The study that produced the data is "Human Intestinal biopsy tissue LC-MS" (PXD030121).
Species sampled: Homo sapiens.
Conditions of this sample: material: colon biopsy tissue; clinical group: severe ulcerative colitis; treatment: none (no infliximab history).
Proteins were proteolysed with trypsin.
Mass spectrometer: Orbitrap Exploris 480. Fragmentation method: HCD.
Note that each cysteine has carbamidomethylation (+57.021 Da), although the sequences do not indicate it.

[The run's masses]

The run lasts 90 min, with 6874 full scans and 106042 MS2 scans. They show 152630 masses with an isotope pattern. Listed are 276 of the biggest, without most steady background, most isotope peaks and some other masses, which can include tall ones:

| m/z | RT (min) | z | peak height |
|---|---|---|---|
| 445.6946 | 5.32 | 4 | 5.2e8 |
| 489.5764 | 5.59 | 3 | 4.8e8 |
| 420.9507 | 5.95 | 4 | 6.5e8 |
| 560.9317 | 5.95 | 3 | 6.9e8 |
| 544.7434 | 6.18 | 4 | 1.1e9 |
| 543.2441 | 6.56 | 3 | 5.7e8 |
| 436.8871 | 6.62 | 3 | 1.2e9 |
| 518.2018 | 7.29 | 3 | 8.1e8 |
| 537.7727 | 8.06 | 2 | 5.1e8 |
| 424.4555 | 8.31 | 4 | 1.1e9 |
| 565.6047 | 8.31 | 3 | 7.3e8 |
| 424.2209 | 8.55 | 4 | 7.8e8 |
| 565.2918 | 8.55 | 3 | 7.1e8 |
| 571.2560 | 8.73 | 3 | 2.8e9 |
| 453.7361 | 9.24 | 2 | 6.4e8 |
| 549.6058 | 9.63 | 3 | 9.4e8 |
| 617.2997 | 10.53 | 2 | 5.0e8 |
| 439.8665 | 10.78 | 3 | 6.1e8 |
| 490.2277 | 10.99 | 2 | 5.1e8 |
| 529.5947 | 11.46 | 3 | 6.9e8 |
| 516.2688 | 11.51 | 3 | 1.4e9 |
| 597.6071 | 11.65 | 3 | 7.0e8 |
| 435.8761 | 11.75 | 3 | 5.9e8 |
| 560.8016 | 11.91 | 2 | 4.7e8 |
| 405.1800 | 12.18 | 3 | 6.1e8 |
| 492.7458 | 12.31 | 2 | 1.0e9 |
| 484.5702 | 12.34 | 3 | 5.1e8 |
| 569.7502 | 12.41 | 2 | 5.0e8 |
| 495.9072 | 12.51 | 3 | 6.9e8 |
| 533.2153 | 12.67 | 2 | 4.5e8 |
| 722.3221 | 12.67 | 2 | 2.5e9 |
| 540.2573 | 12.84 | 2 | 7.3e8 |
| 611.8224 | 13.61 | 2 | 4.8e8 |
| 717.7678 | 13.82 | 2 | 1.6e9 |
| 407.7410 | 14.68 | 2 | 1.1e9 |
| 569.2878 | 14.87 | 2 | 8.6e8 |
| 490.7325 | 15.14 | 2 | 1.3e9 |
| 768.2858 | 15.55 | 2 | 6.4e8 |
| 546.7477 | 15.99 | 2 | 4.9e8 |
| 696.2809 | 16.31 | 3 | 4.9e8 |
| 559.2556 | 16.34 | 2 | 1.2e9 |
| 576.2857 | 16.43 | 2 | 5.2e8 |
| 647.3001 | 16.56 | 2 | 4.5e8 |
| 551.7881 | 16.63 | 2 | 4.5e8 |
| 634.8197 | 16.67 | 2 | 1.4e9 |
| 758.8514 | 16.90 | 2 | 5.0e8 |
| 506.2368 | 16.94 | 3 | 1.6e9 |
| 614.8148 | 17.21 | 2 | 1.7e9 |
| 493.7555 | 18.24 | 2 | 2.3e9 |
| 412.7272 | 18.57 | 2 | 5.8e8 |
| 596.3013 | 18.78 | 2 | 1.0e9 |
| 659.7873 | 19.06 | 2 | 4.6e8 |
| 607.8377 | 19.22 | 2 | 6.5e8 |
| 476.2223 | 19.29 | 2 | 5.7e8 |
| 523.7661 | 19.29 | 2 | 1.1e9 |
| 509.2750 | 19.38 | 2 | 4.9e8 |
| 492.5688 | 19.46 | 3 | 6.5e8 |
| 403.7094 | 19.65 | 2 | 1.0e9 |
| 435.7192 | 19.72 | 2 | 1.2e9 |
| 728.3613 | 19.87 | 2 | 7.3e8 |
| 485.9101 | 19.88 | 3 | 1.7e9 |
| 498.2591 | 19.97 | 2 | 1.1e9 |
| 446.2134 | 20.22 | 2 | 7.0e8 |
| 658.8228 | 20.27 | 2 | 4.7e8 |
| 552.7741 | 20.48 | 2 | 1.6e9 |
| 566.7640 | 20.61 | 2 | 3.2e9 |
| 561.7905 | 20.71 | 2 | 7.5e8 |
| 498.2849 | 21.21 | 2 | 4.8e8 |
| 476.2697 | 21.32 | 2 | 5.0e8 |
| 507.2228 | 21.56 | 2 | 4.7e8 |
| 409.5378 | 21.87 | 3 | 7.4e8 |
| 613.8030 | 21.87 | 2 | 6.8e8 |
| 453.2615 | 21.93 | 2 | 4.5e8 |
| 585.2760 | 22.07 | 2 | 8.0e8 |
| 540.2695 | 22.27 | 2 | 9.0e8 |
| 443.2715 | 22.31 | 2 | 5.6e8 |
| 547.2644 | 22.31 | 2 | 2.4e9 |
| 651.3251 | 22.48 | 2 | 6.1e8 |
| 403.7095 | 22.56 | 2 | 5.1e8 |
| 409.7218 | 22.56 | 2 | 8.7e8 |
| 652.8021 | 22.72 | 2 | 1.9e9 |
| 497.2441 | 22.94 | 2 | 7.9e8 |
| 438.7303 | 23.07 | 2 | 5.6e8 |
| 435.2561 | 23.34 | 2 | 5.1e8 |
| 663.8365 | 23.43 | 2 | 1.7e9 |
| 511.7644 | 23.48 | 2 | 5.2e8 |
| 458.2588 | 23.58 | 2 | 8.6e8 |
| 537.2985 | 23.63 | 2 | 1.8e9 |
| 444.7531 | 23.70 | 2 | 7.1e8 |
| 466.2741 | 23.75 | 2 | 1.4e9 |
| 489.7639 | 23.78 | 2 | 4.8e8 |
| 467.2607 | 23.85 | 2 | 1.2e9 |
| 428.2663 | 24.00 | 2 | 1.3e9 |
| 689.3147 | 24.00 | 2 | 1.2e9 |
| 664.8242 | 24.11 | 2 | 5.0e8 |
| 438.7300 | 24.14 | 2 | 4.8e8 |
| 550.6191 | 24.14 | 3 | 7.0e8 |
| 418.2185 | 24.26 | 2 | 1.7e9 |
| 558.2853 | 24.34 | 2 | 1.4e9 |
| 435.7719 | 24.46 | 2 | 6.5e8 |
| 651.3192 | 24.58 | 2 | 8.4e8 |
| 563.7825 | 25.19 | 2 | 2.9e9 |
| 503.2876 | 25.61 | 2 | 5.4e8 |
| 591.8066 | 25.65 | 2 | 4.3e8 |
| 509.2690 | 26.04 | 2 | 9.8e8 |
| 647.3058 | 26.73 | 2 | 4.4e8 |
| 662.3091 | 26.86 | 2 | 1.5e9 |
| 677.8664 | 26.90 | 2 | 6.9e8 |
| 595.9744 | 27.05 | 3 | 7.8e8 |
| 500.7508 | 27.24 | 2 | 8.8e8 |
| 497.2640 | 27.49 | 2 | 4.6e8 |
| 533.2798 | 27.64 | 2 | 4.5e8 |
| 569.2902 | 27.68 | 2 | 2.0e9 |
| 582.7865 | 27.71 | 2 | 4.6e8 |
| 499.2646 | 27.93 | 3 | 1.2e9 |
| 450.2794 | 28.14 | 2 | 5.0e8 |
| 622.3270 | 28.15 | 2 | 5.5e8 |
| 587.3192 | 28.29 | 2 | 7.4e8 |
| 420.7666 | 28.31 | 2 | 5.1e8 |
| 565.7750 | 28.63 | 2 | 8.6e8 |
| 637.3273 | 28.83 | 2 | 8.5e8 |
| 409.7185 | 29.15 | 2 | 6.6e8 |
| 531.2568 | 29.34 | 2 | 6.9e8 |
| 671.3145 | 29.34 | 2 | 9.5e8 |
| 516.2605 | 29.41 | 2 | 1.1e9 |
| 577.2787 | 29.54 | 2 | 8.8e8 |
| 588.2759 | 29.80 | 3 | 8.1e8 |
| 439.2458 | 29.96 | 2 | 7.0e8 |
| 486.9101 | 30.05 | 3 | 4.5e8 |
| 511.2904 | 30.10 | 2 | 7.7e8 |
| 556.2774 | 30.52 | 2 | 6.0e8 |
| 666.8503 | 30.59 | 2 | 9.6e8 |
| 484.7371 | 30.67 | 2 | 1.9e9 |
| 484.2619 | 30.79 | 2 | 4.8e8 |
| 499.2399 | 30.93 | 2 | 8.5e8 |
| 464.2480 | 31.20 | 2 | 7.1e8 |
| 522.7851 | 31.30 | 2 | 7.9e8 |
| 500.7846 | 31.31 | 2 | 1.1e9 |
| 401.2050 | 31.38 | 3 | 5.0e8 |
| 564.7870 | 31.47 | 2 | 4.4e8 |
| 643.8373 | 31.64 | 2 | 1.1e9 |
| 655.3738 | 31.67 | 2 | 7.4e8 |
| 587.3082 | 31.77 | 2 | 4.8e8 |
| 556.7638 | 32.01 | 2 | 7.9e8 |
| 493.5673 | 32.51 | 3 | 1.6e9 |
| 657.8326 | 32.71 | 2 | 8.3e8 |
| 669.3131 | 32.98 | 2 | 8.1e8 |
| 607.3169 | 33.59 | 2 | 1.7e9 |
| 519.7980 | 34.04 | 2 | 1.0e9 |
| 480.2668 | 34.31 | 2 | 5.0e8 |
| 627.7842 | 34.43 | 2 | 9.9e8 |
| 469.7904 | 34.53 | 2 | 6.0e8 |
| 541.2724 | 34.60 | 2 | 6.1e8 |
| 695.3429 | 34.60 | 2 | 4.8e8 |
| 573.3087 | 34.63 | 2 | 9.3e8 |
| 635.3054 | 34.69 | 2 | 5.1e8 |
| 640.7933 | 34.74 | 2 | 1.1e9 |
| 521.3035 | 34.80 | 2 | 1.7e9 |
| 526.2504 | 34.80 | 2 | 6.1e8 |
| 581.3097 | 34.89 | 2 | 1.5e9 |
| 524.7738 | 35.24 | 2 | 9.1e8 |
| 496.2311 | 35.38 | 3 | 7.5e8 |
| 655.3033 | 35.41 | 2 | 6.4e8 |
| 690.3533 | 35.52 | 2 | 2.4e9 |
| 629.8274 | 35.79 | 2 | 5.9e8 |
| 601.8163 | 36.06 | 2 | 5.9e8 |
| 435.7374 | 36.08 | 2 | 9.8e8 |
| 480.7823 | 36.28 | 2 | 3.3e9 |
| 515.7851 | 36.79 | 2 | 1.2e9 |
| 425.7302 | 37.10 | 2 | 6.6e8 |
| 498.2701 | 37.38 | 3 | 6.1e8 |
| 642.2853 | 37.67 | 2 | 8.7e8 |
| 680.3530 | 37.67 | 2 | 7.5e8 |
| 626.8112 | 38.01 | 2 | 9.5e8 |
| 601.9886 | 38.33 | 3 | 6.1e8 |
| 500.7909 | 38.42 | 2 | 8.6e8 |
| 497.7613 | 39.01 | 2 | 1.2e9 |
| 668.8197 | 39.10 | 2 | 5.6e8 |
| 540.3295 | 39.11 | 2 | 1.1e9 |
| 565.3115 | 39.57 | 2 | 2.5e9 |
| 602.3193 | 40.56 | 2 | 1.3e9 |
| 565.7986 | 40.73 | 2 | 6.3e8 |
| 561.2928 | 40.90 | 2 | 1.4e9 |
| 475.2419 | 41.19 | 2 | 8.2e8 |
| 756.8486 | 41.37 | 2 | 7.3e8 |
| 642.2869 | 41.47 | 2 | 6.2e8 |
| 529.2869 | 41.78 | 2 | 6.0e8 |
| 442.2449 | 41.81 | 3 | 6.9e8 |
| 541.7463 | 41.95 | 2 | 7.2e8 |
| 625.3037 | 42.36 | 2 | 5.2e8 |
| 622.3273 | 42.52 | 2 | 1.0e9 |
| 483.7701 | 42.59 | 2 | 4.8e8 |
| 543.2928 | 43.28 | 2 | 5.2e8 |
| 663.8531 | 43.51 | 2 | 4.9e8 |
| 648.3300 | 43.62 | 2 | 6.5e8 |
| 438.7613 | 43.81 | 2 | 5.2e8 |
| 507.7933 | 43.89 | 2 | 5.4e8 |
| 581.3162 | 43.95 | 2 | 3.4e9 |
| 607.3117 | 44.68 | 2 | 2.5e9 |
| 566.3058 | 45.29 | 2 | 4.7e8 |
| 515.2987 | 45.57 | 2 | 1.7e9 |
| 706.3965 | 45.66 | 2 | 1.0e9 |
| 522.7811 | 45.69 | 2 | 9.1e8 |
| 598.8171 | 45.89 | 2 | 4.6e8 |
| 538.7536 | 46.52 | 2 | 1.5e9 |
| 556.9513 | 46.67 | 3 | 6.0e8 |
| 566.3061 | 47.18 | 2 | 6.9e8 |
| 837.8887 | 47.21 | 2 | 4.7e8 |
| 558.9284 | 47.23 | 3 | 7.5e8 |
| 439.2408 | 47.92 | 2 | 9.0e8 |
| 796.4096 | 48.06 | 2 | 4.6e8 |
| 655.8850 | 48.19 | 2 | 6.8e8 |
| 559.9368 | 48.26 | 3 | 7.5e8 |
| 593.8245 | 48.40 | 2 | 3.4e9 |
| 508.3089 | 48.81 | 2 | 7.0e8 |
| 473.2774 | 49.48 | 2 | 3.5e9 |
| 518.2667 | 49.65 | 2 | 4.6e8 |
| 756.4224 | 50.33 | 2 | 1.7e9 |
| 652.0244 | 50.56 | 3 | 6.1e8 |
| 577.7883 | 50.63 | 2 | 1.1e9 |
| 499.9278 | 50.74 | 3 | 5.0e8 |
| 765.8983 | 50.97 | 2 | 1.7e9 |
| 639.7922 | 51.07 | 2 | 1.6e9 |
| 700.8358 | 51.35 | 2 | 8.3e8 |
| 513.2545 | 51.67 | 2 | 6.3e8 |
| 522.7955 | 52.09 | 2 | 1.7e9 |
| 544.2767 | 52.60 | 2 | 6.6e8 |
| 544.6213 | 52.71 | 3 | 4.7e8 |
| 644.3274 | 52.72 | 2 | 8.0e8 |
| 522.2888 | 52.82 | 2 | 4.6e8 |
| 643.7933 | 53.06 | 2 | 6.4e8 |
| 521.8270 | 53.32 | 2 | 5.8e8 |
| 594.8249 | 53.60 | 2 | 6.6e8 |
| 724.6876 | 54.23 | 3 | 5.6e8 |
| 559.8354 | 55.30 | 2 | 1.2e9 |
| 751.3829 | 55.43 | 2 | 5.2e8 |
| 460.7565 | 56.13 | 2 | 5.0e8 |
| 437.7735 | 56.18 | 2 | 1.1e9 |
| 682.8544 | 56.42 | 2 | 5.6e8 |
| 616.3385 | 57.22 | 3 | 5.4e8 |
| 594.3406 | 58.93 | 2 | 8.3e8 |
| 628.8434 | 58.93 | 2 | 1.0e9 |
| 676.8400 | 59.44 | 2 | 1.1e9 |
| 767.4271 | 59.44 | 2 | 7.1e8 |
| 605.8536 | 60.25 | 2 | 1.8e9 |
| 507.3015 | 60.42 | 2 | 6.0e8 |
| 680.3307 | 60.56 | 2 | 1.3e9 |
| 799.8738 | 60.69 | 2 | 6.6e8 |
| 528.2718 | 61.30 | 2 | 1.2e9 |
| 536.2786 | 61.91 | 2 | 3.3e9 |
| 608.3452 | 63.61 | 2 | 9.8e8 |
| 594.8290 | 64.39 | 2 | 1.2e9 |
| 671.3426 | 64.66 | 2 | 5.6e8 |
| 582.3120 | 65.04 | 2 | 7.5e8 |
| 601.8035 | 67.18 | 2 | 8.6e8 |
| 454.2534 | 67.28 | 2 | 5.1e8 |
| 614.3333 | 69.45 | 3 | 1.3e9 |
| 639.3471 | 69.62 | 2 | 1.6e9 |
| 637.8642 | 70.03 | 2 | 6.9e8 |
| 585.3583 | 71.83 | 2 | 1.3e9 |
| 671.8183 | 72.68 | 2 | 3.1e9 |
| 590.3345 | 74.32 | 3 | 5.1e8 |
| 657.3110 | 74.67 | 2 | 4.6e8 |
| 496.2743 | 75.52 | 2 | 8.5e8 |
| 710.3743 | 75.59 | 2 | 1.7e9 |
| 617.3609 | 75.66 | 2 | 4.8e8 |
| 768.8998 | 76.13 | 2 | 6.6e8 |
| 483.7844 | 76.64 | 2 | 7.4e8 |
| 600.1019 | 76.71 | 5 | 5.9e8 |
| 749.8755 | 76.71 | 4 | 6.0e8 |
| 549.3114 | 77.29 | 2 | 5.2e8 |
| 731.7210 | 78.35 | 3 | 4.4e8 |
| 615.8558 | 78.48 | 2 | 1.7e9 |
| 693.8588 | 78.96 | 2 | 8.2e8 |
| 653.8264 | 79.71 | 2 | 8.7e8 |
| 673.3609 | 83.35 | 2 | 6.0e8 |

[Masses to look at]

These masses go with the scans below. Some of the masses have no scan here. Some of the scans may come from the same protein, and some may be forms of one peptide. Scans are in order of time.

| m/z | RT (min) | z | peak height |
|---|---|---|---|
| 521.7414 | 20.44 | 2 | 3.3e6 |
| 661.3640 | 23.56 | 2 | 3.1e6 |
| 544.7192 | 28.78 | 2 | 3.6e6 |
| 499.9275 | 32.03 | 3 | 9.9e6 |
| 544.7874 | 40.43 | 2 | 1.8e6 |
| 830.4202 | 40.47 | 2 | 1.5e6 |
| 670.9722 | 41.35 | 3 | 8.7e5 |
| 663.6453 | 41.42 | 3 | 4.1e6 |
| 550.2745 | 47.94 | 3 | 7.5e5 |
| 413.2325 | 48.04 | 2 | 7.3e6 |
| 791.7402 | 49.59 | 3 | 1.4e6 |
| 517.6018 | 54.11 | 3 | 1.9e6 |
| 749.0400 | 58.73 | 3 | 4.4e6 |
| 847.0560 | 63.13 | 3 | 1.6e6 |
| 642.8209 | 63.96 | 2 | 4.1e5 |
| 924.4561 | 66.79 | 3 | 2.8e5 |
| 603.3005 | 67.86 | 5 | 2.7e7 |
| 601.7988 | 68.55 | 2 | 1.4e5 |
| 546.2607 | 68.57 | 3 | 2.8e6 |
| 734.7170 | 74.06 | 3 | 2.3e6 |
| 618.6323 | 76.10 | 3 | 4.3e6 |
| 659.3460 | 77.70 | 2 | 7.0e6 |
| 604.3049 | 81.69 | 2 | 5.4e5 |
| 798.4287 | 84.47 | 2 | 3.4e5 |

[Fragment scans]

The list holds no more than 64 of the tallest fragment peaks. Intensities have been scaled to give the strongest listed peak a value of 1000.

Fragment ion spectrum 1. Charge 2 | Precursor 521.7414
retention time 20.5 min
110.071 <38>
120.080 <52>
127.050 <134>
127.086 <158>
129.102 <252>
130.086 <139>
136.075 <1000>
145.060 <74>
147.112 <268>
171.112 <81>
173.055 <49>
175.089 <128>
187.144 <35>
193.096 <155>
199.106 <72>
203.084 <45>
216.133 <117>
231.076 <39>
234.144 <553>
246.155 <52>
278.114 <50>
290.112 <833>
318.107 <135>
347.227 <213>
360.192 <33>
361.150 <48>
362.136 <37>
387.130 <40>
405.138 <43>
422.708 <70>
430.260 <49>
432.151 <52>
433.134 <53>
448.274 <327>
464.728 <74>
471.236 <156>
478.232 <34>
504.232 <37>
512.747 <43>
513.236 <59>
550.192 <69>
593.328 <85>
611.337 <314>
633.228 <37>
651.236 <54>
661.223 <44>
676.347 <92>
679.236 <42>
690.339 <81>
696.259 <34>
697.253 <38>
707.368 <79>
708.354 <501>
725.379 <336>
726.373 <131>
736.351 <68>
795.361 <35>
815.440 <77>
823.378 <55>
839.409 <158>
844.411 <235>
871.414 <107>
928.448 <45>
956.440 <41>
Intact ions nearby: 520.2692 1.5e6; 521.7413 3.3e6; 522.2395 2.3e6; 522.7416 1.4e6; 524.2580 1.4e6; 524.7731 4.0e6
Putative IDs: {"D(-h2o)GYNYTLSK": "75%"}
Protein: Protein S100-A11 (S100A11, P31949), if the peptide is right
Peak labels:
a2	127.05
y1-H2O	129.10
y1-NH3	130.09
Y immonium	136.08
y1	147.11
y2-H2O	216.13
y2	234.14
int. YN	278.11
a3	290.11
b3	318.11
y3	347.23
y4-H2O	430.26
b4	432.15
y4	448.27
y5-H2O	593.33
y5	611.34
b6-NH3	679.24
b6	696.26
y6-H2O	707.37
y6-NH3	708.35
y6	725.38
y7-NH3	871.41

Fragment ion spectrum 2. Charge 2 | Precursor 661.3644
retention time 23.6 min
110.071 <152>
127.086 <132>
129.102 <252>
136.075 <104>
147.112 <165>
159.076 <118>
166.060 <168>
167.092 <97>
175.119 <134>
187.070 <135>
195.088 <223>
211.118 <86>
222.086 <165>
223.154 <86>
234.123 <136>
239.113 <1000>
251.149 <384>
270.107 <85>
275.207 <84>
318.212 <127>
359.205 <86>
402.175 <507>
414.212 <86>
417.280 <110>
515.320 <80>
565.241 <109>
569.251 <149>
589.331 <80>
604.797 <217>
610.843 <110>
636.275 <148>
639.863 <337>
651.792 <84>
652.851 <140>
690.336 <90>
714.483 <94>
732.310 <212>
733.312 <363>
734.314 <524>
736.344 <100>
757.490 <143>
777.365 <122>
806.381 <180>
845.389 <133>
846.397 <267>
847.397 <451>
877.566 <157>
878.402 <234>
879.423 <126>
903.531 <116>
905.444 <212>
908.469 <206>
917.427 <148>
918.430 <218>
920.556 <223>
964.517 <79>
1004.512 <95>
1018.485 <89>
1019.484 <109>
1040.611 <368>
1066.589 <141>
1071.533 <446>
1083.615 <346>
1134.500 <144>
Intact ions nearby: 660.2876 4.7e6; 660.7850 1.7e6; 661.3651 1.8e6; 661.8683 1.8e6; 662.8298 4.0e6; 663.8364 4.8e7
Putative IDs: {"THYYAVAVVK(carb)K": "90%"}
Protein: Lactotransferrin (LTF, P02788)
Peak labels:
H immonium	110.07
y1-H2O	129.10
Y immonium	136.08
y1	147.11
a2	211.12
b2	239.11
y2	318.21
b3	402.18
y3	417.28
b4	565.24
y10++	610.84
b5	636.28
p-NH3++	652.85
y7	757.49
b7	806.38
y8-NH3	903.53
b8	905.44
y8	920.56
b9	1004.51
y9-NH3	1066.59
y9	1083.62

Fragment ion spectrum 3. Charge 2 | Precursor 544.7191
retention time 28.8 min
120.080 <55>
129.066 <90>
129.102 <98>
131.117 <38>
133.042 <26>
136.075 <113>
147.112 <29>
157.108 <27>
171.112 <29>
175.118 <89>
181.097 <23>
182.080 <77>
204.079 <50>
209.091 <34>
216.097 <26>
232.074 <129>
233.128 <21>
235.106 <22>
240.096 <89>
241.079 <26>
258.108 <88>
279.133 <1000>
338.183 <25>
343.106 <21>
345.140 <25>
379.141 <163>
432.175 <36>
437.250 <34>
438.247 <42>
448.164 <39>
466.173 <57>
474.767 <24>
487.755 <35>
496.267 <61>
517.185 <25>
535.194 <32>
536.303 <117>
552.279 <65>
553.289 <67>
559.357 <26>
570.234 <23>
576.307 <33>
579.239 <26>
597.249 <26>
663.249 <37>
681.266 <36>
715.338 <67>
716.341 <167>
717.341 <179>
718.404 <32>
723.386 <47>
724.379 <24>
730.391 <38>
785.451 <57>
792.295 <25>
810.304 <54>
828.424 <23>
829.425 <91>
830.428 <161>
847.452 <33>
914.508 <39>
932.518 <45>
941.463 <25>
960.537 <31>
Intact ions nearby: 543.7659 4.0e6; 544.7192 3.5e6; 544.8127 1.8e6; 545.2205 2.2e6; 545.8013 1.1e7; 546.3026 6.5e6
Putative IDs: {"CAFSSQEPY": "99%"}
Protein: Lactotransferrin (LTF, P02788)
Peak labels:
F immonium	120.08
a1	133.04
Y immonium	136.08
y1	182.08
a2	204.08
int. SQ	216.10
b2	232.07
int. FS	235.11
int. QE-H2O	240.10
int. QE	258.11
y2	279.13
int. SQE	345.14
b3	379.14
b4-H2O	448.16
b4	466.17
b5-H2O	535.19
b6-H2O	663.25
b6	681.27
b7-H2O	792.30
b7	810.30

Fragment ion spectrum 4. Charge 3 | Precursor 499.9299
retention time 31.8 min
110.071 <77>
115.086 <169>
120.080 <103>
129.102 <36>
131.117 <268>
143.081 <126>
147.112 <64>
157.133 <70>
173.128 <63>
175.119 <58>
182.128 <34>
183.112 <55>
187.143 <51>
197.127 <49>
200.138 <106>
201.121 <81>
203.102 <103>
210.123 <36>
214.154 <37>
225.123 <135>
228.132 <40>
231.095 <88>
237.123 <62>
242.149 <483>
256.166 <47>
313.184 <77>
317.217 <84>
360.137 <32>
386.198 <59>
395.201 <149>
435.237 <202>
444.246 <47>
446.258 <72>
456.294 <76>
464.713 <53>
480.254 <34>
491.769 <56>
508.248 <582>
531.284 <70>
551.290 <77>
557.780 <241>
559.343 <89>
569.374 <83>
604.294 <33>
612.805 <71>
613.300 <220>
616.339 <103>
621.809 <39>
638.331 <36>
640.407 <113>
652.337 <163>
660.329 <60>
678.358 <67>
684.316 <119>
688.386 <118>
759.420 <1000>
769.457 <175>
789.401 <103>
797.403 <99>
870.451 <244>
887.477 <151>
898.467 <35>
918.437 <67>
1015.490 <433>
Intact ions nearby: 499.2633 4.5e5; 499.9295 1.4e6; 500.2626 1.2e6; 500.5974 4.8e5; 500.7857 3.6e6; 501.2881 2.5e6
Putative IDs: {"AALQVPEHTAFGTR": "99%"}
Protein: Protocadherin-16 (DCHS1, Q96JQ0)
Peak labels:
H immonium	110.07
a2	115.09
F immonium	120.08
b2	143.08
y1	175.12
b3	256.17
y7-H2O++	386.20
y7++	395.20
y4	480.25
y9++	508.25
y5	551.29
y10++	557.78
y11-H2O++	612.81
y11-NH3++	613.30
y11++	621.81
y6	652.34
y12++	678.36
y7	789.40
y8	918.44
y9	1015.49
Likely co-fragmented peptide: LQAEIEGLK (2+), giving y1 147.11, b2 242.15, b3 313.18, y3 317.22, y4 446.26, y5 559.34, y6 688.39, y7 759.42, y8 887.48

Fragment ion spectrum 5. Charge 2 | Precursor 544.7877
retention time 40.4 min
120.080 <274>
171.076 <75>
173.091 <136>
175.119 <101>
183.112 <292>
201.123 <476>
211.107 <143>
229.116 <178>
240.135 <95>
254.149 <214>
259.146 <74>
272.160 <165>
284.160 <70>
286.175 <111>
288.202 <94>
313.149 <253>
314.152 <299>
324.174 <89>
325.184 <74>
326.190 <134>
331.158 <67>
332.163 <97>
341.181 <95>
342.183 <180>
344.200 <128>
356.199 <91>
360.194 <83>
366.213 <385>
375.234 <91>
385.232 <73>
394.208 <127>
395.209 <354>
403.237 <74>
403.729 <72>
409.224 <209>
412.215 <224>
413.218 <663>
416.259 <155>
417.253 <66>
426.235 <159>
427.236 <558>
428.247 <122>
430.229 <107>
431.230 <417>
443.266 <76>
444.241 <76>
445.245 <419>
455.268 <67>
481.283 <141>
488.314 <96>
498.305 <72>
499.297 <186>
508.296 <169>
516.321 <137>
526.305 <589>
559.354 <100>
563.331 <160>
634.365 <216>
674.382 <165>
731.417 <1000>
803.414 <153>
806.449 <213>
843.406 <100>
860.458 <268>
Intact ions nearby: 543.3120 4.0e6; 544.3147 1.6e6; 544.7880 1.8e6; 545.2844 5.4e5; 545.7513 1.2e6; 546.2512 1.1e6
Putative IDs: {"EVEPAFQLR": "99%"}
Protein: Protocadherin-16 (DCHS1, Q96JQ0)
Peak labels:
F immonium	120.08
y1	175.12
a2	201.12
b2-H2O	211.11
b2	229.12
y2	288.20
y6++	366.21
y3	416.26
y4	563.33
y5	634.37
y6	731.42
y7	860.46

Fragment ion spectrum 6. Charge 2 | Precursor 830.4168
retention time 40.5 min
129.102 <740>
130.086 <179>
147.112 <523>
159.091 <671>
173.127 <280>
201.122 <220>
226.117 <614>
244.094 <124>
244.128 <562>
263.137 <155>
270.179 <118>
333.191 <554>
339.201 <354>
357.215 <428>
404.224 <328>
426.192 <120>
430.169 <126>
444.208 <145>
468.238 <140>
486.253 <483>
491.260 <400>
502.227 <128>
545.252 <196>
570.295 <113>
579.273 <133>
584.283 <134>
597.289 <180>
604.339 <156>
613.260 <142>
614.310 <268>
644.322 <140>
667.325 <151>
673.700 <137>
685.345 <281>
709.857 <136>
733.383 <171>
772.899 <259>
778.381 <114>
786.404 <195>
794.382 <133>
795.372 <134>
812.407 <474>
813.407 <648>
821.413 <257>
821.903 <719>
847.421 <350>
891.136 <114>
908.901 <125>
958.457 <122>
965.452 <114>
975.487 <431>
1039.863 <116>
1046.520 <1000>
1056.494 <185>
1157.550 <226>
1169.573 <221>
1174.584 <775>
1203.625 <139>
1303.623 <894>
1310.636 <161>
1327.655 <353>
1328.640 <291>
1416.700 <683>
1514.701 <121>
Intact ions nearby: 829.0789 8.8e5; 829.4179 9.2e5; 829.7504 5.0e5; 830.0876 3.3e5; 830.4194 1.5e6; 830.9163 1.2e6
Putative IDs: {"DKLEQAQNELSAWK": "99%"}
Protein: Pre-mRNA-splicing regulator WTAP (WTAP, Q15007)
Peak labels:
y1-H2O	129.10
y1-NH3	130.09
y1	147.11
W immonium	159.09
int. LS-CO	173.13
int. LS	201.12
b2-H2O	226.12
int. NE	244.09
b2	244.13
y2	333.19
b3-H2O	339.20
b3	357.22
y3	404.22
int. NELS	444.21
b4-H2O	468.24
b4	486.25
y4	491.26
y10-NH3++	579.27
b5-NH3	597.29
y5	604.34
b5	614.31
b6	685.35
y6	733.38
y13++	772.90
b7	813.41
p-H2O++	821.41
p-NH3++	821.90
y7	847.42
y8-NH3	958.46
y8	975.49
y9	1046.52
b9	1056.49
y10-NH3	1157.55
b10	1169.57
y10	1174.58
y11	1303.62
b12	1327.66
y12	1416.70

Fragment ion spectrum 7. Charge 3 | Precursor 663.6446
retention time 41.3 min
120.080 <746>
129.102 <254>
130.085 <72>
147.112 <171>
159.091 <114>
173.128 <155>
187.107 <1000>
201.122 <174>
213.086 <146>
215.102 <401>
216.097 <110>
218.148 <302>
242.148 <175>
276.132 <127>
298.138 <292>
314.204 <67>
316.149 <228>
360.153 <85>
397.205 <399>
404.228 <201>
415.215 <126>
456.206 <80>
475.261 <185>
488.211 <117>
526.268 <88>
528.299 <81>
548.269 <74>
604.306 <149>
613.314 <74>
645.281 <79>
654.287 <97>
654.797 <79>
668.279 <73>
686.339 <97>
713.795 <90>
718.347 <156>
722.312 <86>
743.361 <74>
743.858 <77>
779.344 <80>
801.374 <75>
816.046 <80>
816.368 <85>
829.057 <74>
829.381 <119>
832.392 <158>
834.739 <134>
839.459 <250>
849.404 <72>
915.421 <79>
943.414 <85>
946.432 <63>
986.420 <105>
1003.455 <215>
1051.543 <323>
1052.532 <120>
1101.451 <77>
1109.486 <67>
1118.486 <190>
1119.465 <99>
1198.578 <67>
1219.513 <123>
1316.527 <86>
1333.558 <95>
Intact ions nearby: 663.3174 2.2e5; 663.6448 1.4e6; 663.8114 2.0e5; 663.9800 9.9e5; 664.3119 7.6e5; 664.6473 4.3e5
Putative IDs: {"DVTVLQNTDGNNNEAWAK": "99%"}
Protein: Lactotransferrin (LTF, P02788)
Peak labels:
y1-H2O	129.10
y1-NH3	130.09
y1	147.11
W immonium	159.09
a2	187.11
y2-NH3	201.12
b2	215.10
int. NT	216.10
y2	218.15
int. LQ	242.15
b3-H2O	298.14
int. TVL	314.20
b3	316.15
b4-H2O	397.21
y3	404.23
b4	415.22
y4	475.26
b5	528.30
y5	604.31
y6	718.35
y13-H2O++	722.31
y14-NH3++	779.34
y7	832.39
y8	946.43
y9-NH3	986.42
y9	1003.46
y10-NH3	1101.45
y10	1118.49
y11	1219.51
y12-NH3	1316.53
y12	1333.56

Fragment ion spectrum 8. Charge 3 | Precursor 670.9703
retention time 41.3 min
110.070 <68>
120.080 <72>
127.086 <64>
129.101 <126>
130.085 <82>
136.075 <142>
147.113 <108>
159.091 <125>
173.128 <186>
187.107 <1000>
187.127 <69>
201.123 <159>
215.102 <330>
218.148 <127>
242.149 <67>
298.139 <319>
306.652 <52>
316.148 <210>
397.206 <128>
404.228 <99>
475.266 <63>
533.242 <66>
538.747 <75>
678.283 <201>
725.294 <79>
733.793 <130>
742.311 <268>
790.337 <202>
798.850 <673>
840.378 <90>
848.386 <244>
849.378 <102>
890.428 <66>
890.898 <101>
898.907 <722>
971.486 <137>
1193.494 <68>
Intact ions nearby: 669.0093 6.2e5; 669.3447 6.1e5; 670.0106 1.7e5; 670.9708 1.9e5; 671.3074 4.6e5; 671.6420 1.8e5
Relative to scan 7, the neutral mass is about 21.98 Da heavier. Shared peaks include that scan's b2, b3, y1, y2, y3 and y4.
Putative IDs: {"DVTVLQNTDGNNNEAWAK with a sodium ion in place of a proton (+21.982 Da) (unlocalised)": "90%"}
Protein: Lactotransferrin (LTF, P02788)
Peak labels:
y1-H2O	129.10
y1-NH3	130.09
y1	147.11
W immonium	159.09
a2	187.11
y2-NH3	201.12
b2	215.10
y2	218.15
int. LQ	242.15
b3-H2O	298.14
b3	316.15
b4-H2O	397.21
y3	404.23
y4	475.27
y12++	678.28
y13-NH3++	733.79
y13++	742.31
y14-NH3++	790.34
y14++	798.85
y15++	848.39
y16++	898.91

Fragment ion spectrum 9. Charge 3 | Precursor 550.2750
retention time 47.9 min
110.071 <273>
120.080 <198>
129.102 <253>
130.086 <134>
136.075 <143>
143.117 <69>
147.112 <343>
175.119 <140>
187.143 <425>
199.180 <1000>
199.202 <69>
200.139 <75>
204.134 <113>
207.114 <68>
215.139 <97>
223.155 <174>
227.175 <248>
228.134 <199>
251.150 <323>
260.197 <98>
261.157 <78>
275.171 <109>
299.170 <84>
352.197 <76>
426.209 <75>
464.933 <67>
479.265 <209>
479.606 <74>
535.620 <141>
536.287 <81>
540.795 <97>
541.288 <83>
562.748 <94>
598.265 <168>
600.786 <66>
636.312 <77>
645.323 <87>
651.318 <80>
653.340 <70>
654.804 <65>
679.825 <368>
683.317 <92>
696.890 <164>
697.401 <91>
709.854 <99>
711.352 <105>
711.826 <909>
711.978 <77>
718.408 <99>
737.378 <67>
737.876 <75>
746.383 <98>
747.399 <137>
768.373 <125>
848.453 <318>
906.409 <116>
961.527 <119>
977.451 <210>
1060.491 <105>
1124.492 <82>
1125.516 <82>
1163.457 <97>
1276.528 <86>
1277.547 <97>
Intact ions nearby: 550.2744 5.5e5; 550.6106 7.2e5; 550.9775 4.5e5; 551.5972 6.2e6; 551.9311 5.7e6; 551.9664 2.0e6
Putative IDs: {"LIGGLAM(ox)ACHDSFLK": "99%"}
Protein: Protein S100-A11 (S100A11, P31949)
Peak labels:
H immonium	110.07
F immonium	120.08
y1-H2O	129.10
y1-NH3	130.09
y1	147.11
a2	199.18
y3++	204.13
b2	227.18
int. IGG	228.13
y2	260.20
int. GGLA	299.17
y9++	562.75
y10++	598.27
y12-CH4SO++	651.32
y11++	654.80
y13-CH4SO++	679.83
y12++	683.32
y13++	711.83
y6	746.38
y14++	768.37
y7	906.41
y8	977.45
y9-CH4SO	1060.49
y9	1124.49

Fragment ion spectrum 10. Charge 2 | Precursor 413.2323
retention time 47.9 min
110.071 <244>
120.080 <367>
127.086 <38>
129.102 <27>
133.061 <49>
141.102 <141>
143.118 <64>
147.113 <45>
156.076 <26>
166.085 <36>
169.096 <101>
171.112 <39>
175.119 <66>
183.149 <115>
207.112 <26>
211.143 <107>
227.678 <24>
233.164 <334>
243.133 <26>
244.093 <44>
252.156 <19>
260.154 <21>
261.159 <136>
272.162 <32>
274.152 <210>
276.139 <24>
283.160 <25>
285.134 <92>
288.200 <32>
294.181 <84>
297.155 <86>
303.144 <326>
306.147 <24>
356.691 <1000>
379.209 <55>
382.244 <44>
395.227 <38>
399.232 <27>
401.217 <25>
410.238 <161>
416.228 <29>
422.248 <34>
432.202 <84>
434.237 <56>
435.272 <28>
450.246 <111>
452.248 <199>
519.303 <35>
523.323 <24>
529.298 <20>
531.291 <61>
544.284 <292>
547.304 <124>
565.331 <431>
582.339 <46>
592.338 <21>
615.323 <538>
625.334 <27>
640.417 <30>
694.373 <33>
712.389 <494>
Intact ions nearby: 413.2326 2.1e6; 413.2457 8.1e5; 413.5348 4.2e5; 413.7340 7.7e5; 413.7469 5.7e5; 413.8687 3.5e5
Putative IDs: {"LPAGAIHF": "99%"}
Protein: Protein OS-9 (OS9, Q13438)
Peak labels:
H immonium	110.07
F immonium	120.08
int. PA-CO	141.10
y1	166.09
int. PA	169.10
a2	183.15
b2	211.14
y2-H2O	285.13
int. PAGA	297.16
y2	303.14
y7++	356.69
int. GAIH	379.21
a5	382.24
b5	410.24
y3	416.23
b6	523.32
y5	544.28
y6	615.32

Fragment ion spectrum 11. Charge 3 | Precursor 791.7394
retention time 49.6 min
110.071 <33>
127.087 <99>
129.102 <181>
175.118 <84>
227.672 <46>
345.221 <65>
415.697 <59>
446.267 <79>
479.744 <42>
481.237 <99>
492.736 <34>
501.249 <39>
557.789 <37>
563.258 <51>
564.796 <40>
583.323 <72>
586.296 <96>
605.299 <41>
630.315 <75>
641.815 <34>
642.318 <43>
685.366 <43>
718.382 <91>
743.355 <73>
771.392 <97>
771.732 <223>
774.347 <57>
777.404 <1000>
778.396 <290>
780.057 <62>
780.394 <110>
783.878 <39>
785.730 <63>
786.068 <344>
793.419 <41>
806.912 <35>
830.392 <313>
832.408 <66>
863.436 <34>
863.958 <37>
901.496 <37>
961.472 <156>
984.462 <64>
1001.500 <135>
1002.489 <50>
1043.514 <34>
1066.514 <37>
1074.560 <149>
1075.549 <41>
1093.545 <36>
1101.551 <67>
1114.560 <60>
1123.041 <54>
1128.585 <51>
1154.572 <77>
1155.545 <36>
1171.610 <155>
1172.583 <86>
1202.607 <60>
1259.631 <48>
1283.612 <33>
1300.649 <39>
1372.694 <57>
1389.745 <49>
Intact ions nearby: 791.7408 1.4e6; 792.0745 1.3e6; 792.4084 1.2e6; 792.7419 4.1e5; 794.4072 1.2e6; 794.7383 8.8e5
Putative IDs: {"KGGSFQLNELQGLK(carb)SCHTGLR": "90%"}
Protein: Lactotransferrin (LTF, P02788)
Peak labels:
H immonium	110.07
y1	175.12
y3	345.22
y7++	415.70
y4	446.27
b9++	481.24
y8-NH3++	492.74
y8++	501.25
y9++	557.79
y5	583.32
y10++	586.30
b6	605.30
b12++	630.32
y11-NH3++	641.82
y11-NH3++ 13C	642.32
b7	718.38
y6	743.36
y13++	771.39
p-H2O+++	785.73
p-NH3+++	786.07
b15-H2O++	806.91
y7	830.39
b9	961.47
y8-NH3	984.46
y8	1001.50
b19++	1043.51
b10	1074.56
y9	1114.56
y20++	1123.04
y10-NH3	1154.57
y10	1171.61
b11	1202.61
b12	1259.63
b13	1372.69

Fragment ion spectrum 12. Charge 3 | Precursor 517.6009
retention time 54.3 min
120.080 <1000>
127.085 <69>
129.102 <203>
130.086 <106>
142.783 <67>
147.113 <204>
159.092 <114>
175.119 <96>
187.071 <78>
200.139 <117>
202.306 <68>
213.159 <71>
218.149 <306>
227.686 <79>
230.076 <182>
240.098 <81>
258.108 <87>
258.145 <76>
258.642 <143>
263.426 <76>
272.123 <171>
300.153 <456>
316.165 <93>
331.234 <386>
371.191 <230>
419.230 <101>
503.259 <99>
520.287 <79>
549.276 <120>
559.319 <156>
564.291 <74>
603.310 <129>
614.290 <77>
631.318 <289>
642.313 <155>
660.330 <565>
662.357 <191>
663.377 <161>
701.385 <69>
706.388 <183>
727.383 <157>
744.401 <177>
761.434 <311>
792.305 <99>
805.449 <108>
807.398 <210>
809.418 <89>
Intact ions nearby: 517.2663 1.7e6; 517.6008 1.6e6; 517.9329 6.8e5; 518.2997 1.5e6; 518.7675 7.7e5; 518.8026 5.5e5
Putative IDs: {"(carb)-SPKFQLFGSPSGQK": "70%", "SPK(carb)FQLFGSPSGQK": "10%"}
The site of the modification is ambiguous.
Protein: Lactotransferrin (LTF, P02788)
Peak labels (top candidate):
F immonium	120.08
y1-H2O	129.10
y1-NH3	130.09
y1	147.11
y2-NH3	258.15
y5++	258.64
int. SPS	272.12
b5++	316.17
y4	419.23
b4	503.26
y6	603.31
b5-NH3	614.29
b5	631.32
y7-H2O	642.31
y7	660.33
y12++	662.36
b6-NH3	727.38
b6	744.40
int. PKFQLF	761.43
y8	807.40

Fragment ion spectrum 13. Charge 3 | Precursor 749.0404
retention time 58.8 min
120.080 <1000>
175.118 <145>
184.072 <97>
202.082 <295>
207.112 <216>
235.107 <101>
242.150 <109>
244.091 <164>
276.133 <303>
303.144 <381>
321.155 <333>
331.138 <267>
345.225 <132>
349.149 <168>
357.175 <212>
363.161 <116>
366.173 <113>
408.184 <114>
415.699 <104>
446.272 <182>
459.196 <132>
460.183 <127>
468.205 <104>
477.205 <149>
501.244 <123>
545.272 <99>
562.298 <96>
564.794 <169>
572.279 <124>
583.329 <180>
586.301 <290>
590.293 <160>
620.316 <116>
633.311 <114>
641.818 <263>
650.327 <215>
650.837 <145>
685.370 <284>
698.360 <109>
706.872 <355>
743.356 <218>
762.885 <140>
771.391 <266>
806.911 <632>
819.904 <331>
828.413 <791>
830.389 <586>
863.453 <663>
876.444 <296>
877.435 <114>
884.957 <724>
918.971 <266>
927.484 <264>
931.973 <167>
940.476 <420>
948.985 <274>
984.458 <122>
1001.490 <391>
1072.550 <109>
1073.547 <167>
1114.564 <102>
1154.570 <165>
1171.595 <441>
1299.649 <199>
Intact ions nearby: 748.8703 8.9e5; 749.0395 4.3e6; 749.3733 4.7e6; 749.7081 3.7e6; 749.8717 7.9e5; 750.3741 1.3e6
Against scan 11, the neutral mass is about 128.10 Da lighter. Shared peaks include that scan's y7, y7++, y8, y8++, y9, y10, y10++ and y13++. Moved by the same mass: scan 11's b6 to 477.21 (b5 here), b7 to 590.29 (b6 here).
Putative IDs: {"GGSFQLNELQGLK(carb)SCHTGLR": "90%"}
Protein: Lactotransferrin (LTF, P02788)
Peak labels:
F immonium	120.08
y1	175.12
b3-H2O	184.07
b3	202.08
int. SF-CO	207.11
int. SF	235.11
int. QL	242.15
int. NE	244.09
int. FQ	276.13
a4	321.16
b4-H2O	331.14
y3	345.23
b4	349.15
int. LNE	357.18
y7++	415.70
y4	446.27
b5-H2O	459.20
b5-NH3	460.18
b5	477.21
y8++	501.24
a6	562.30
b6-H2O	572.28
y5	583.33
y10++	586.30
b6	590.29
y11-NH3++	641.82
y11++	650.33
y12-NH3++	698.36
y12++	706.87
y6	743.36
y13-NH3++	762.89
y13++	771.39
y14-NH3++	819.90
y14++	828.41
y7	830.39
y15-NH3++	876.44
y15++	884.96
y16-NH3++	940.48
y16++	948.99
y8-NH3	984.46
y8	1001.49
y9	1114.56
y10-NH3	1154.57
y10	1171.60
y11	1299.65

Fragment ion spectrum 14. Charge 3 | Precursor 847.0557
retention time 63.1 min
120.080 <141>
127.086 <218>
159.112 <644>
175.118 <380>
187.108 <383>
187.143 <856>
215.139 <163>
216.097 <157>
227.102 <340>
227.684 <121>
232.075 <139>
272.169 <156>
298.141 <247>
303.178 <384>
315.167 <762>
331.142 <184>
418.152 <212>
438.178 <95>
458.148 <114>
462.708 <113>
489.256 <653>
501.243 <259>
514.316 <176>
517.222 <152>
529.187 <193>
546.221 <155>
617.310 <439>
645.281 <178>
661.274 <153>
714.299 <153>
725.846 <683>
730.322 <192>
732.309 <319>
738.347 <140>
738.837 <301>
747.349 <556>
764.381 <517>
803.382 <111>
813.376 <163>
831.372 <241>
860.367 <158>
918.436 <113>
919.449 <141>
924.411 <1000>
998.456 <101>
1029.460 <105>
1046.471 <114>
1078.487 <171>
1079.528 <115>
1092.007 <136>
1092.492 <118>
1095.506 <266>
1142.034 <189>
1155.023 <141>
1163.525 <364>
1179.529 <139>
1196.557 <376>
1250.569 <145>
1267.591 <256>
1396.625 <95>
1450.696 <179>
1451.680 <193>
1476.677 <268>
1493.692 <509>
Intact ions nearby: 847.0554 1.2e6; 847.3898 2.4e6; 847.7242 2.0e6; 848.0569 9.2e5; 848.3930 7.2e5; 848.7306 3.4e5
Putative IDs: {"SVQWCAVSQPEATK(carb)CFQWQR": "90%"}
Protein: Lactotransferrin (LTF, P02788)
Peak labels:
F immonium	120.08
a2	159.11
y1	175.12
b2	187.11
int. SQ	216.10
int. PE	227.10
int. CA	232.08
b3-NH3	298.14
y2	303.18
b3	315.17
int. CAV	331.14
int. WCA	418.15
y6++	462.71
y3	489.26
b4	501.24
int. WCAV	517.22
y4	617.31
b5	661.27
b6-H2O	714.30
b6	732.31
y11-H2O++	738.35
y11-NH3++	738.84
y11++	747.35
y5	764.38
a7	803.38
b7-H2O	813.38
b7	831.37
y6	924.41
b9	1046.47
y7-NH3	1078.49
y7	1095.51
y8-NH3	1179.53
y8	1196.56
y9-NH3	1250.57
y9	1267.59
y10	1396.63
y11-NH3	1476.68
y11	1493.69

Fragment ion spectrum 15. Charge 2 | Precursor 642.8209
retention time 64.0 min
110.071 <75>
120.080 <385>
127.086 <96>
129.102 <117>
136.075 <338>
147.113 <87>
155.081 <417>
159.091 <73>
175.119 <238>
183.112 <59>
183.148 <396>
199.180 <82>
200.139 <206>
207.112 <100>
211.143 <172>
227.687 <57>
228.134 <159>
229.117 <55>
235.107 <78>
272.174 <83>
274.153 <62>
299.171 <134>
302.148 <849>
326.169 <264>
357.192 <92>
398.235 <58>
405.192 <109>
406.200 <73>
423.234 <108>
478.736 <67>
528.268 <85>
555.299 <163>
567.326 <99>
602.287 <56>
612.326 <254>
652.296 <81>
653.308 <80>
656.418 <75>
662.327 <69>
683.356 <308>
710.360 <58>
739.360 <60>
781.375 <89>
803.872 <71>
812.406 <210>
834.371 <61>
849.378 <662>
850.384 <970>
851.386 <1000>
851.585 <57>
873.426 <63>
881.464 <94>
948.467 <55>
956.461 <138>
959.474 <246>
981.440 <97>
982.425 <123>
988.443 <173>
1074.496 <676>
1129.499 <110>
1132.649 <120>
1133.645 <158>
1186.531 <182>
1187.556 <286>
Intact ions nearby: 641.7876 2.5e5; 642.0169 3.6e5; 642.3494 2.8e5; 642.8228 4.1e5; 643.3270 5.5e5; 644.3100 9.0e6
Putative IDs: {"PLDFEAGPPWR": "99%"}
Protein: Protocadherin-16 (DCHS1, Q96JQ0)
Peak labels:
F immonium	120.08
W immonium	159.09
y1	175.12
a2	183.15
b2	211.14
b3	326.17
y4	555.30
b5	602.29
y5	612.33
y6	683.36
y7	812.41
y8	959.47
y9	1074.50

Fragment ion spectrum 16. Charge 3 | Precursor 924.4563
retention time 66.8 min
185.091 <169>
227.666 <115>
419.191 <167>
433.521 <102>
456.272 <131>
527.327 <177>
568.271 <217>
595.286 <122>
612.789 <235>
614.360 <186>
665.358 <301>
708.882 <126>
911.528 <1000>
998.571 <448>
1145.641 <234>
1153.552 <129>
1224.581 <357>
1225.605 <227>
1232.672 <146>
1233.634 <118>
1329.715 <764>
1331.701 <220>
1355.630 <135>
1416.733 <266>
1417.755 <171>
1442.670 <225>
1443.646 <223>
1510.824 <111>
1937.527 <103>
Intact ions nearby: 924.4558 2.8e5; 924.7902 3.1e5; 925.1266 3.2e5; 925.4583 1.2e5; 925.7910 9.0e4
Putative IDs: {"SPISHEGSLSSAAMSPSFSPSLSPLAAR": "90%"}
Protein: Protocadherin-16 (DCHS1, Q96JQ0)
Peak labels:
b2	185.09
int. SPSF	419.19
y9++	456.27
y5	527.33
b12-H2O++	568.27
b13++	612.79
y6	614.36
y13++	665.36
y14++	708.88
y9	911.53
y10	998.57
y11	1145.64
b12	1153.55
b13	1224.58
y12	1232.67
y13	1329.72
b14	1355.63
y14	1416.73
b15	1442.67

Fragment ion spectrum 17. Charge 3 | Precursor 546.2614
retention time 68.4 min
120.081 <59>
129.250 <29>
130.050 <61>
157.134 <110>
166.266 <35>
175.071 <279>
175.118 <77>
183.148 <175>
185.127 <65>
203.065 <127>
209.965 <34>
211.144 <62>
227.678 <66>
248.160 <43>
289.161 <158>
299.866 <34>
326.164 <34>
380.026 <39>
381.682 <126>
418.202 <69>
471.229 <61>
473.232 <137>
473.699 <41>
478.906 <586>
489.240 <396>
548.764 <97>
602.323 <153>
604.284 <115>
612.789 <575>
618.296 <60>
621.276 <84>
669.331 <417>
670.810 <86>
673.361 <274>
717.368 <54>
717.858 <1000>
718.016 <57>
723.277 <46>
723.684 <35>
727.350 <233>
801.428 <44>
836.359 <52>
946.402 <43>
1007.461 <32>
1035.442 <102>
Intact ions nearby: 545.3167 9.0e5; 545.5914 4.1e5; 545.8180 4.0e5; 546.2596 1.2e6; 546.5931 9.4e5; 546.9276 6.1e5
Putative IDs: unassigned

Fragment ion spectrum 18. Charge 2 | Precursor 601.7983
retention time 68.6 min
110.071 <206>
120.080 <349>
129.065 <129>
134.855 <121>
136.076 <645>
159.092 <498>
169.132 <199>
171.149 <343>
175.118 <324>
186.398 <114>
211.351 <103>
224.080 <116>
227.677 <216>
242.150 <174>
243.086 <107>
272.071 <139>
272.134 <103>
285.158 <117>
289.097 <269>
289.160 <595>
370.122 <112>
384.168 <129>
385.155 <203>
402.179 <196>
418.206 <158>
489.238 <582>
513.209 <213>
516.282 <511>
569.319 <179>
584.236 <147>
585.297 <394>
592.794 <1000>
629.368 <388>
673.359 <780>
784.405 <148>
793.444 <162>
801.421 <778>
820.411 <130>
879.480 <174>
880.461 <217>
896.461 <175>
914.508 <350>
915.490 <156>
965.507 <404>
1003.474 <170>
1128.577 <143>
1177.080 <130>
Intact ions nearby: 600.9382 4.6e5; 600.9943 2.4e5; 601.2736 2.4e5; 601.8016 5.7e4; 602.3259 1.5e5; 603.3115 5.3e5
Putative IDs: {"QCIQAIAENR": "99%"}
Protein: Lactotransferrin (LTF, P02788)
Peak labels:
y1	175.12
int. IQ	242.15
b2-NH3	272.07
y2-NH3	272.13
b2	289.10
y2	289.16
b3-H2O	384.17
b3-NH3	385.16
b3	402.18
y3	418.21
y4	489.24
b4-NH3	513.21
y5-NH3	585.30
p-H2O++	592.79
y6	673.36
y7-NH3	784.41
y7	801.42
y8	914.51

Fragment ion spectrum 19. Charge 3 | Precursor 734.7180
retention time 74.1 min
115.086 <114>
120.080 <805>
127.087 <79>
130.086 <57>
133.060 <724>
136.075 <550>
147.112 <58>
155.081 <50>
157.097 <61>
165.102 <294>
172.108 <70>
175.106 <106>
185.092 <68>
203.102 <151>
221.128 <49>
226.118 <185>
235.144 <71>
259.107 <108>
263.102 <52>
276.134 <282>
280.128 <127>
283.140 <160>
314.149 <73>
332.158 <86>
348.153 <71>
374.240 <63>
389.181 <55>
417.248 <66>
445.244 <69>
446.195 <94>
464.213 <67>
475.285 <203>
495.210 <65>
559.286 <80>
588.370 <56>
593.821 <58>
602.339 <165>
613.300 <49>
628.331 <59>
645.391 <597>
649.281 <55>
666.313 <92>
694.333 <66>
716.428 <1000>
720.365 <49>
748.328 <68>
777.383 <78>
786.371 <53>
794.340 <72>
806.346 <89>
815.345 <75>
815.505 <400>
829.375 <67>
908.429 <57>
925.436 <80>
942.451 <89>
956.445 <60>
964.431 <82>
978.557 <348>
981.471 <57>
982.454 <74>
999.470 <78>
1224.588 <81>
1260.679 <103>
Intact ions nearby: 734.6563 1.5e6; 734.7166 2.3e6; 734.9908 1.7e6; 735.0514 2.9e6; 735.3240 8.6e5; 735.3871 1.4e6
Putative IDs: {"TTYEK(carb)YLGPQYVAGITNLK": "90%"}
Protein: Lactotransferrin (LTF, P02788)
Peak labels:
int. GP-CO	127.09
y1-NH3	130.09
Y immonium	136.08
y1	147.11
int. GP	155.08
a2	175.11
b2-H2O	185.09
b2	203.10
int. PQ	226.12
int. GPQ	283.14
b3-H2O	348.15
y3	374.24
int. PQY	389.18
int. YEK(carb)	464.21
y4	475.29
b4	495.21
int. PQYVA	559.29
y5	588.37
y11-NH3++	593.82
y11++	602.34
y6	645.39
b5-NH3	649.28
b5	666.31
b11++	694.33
y7	716.43
y8	815.51
b6	829.38
b7-NH3	925.44
b7	942.45
y9	978.56
b8-H2O	981.47
b8-NH3	982.45
b8	999.47
b10	1224.59
y12	1260.68

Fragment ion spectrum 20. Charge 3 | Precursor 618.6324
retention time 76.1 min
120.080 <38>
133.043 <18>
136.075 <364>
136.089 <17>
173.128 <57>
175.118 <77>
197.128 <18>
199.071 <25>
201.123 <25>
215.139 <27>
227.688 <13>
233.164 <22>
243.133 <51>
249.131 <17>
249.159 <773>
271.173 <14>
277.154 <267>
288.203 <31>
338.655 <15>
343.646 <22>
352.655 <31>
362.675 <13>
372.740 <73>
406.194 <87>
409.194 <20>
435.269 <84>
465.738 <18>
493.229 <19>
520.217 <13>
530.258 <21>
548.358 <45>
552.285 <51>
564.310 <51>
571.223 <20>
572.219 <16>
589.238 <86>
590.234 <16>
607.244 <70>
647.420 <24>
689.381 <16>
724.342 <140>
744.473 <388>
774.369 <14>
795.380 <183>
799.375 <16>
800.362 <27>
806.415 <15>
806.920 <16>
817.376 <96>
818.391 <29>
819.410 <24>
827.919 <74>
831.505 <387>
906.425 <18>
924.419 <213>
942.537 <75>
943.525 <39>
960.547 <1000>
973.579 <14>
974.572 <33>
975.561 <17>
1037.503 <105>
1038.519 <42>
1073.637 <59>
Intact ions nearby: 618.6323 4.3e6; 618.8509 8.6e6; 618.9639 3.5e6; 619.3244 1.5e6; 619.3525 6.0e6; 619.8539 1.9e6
Putative IDs: {"K(carb)CSTSPLLEACEFLR": "65%", "(carb)-KCSTSPLLEACEFLR": "20%"}
The site of the modification is ambiguous.
Protein: Lactotransferrin (LTF, P02788)
Peak labels (top candidate):
F immonium	120.08
C(cam) immonium	133.04
y1	175.12
y2-NH3	271.17
y2	288.20
b6-H2O++	343.65
b6++	352.66
y5++	362.68
b7++	409.19
y3	435.27
b8++	465.74
b4	520.22
b9++	530.26
y4	564.31
b5-H2O	589.24
b5	607.24
y5	724.34
y6	795.38
b7-H2O	799.38
b7-NH3	800.36
b7	817.38
y7	924.42
y8	1037.50

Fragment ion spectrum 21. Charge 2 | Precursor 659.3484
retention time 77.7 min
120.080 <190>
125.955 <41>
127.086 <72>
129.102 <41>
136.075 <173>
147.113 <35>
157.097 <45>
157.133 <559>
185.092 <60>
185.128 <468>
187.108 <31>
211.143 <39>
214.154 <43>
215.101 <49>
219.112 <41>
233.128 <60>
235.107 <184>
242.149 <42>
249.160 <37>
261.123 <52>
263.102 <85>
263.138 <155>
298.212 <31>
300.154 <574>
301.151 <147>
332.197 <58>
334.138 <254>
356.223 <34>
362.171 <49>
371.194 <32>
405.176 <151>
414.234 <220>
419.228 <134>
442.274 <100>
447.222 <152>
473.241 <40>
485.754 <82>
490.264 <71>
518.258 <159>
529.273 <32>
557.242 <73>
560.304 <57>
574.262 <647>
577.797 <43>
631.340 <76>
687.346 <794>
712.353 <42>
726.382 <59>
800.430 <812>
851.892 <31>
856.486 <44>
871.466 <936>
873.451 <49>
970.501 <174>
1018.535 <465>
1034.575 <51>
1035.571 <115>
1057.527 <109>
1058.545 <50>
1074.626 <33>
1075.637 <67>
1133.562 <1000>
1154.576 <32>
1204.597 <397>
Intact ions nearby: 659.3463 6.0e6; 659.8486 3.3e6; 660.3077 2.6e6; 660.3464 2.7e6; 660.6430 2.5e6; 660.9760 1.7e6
Putative IDs: {"LADFALLCLD(-h2o)GK": "90%"}
Protein: Lactotransferrin (LTF, P02788)
Peak labels:
F immonium	120.08
y1-H2O	129.10
y1	147.11
a2	157.13
b2	185.13
y2-NH3	187.11
int. FA	219.11
int. DF-CO	235.11
int. DF	263.10
int. ALL	298.21
b3	300.15
y3	301.15
int. FAL	332.20
int. ADF	334.14
int. ADFA	405.18
y4	414.23
a4	419.23
b4	447.22
a5	490.26
b5	518.26
y5-NH3	557.24
y5	574.26
b6	631.34
y6	687.35
y7	800.43
y8	871.47
y9	1018.54
y10	1133.56
y11	1204.60

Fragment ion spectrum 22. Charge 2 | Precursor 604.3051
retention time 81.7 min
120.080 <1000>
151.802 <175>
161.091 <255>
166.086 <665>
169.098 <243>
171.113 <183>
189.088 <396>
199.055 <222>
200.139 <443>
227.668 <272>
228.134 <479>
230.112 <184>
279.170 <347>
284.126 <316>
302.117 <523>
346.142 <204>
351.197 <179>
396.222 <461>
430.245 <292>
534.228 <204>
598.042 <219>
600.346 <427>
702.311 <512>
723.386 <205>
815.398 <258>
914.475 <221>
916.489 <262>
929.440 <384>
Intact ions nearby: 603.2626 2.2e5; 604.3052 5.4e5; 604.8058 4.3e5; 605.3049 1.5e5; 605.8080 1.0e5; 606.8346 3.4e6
Putative IDs: {"STMVDPAINLF": "99%"}
Protein: Pre-mRNA-splicing regulator WTAP (WTAP, Q15007)
Peak labels:
F immonium	120.08
a2	161.09
y1	166.09
int. PA	169.10
b2	189.09
int. IN-CO	200.14
int. IN	228.13
y2	279.17
int. DPA	284.13
b3-H2O	302.12
int. MVD	346.14
int. PAIN	396.22
b5	534.23
b7	702.31
b8	815.40
b9	929.44

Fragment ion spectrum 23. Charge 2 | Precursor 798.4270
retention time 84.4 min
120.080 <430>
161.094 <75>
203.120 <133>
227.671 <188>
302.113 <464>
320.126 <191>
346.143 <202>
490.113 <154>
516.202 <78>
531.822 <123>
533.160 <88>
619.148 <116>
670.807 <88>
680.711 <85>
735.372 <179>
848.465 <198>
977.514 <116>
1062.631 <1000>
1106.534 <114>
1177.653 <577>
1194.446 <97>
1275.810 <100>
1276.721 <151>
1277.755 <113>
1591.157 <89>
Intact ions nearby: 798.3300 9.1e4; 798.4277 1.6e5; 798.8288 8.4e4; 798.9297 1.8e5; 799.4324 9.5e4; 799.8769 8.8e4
Putative IDs: {"STMVDPAINLFFLK": "60%"}
Protein: Pre-mRNA-splicing regulator WTAP (WTAP, Q15007), if the peptide is right
Peak labels:
F immonium	120.08
a2	161.09
b3-H2O	302.11
b3	320.13
int. MVD	346.14
b5-H2O	516.20
y9++	531.82
y9	1062.63
y10	1177.65
y11	1276.72

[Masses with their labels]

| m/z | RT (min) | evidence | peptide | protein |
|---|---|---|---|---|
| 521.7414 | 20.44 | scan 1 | D(-h2o)GYNYTLSK (uncertain) | S100A11, if the peptide is right |
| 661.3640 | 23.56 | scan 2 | THYYAVAVVK(carb)K | LTF |
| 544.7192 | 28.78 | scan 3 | CAFSSQEPY | LTF |
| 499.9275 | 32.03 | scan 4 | AALQVPEHTAFGTR | DCHS1 |
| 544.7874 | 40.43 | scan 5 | EVEPAFQLR | DCHS1 |
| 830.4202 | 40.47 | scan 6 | DKLEQAQNELSAWK | WTAP |
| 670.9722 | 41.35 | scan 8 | DVTVLQNTDGNNNEAWAK plus a sodium ion in place of a proton (+21.982 Da), site not determined | LTF |
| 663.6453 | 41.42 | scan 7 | DVTVLQNTDGNNNEAWAK | LTF |
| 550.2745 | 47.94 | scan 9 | LIGGLAM(ox)ACHDSFLK | S100A11 |
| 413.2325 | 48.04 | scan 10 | LPAGAIHF | OS9 |
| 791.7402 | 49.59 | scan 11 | KGGSFQLNELQGLK(carb)SCHTGLR | LTF |
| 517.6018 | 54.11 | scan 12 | (carb)-SPKFQLFGSPSGQK (site uncertain) | LTF |
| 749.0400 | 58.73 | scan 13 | GGSFQLNELQGLK(carb)SCHTGLR | LTF |
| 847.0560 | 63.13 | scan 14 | SVQWCAVSQPEATK(carb)CFQWQR | LTF |
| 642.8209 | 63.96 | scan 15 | PLDFEAGPPWR | DCHS1 |
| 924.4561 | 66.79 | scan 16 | SPISHEGSLSSAAMSPSFSPSLSPLAAR | DCHS1 |
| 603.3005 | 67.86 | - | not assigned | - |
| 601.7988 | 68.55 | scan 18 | QCIQAIAENR | LTF |
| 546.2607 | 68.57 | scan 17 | not assigned | - |
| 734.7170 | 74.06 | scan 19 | TTYEK(carb)YLGPQYVAGITNLK | LTF |
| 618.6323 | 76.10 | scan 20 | K(carb)CSTSPLLEACEFLR (site uncertain) | LTF |
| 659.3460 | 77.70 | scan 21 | LADFALLCLD(-h2o)GK | LTF |
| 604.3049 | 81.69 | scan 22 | STMVDPAINLF | WTAP |
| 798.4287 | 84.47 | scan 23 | STMVDPAINLFFLK (uncertain) | WTAP, if the peptide is right |

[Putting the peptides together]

- Scans 2, 3, 7, 8, 11, 12, 13, 14, 18, 19, 20 and 21: 11 peptides of Lactotransferrin (LTF, P02788). These scans cover residues 24-43, 63-72, 109-139, 200-208, 302-315, 566-583, 587-598 and 676-709 of its 710 residues.
- Scans 4, 5, 15 and 16: 4 peptides of Protocadherin-16 (DCHS1, Q96JQ0). These scans cover residues 148-161, 1393-1403, 1816-1824 and 3237-3264 of its 3298 residues.
- Scans 6 and 22: 2 peptides of Pre-mRNA-splicing regulator WTAP (WTAP, Q15007). These scans cover residues 110-120 and 133-146 of its 396 residues. Scan 23 may belong here too.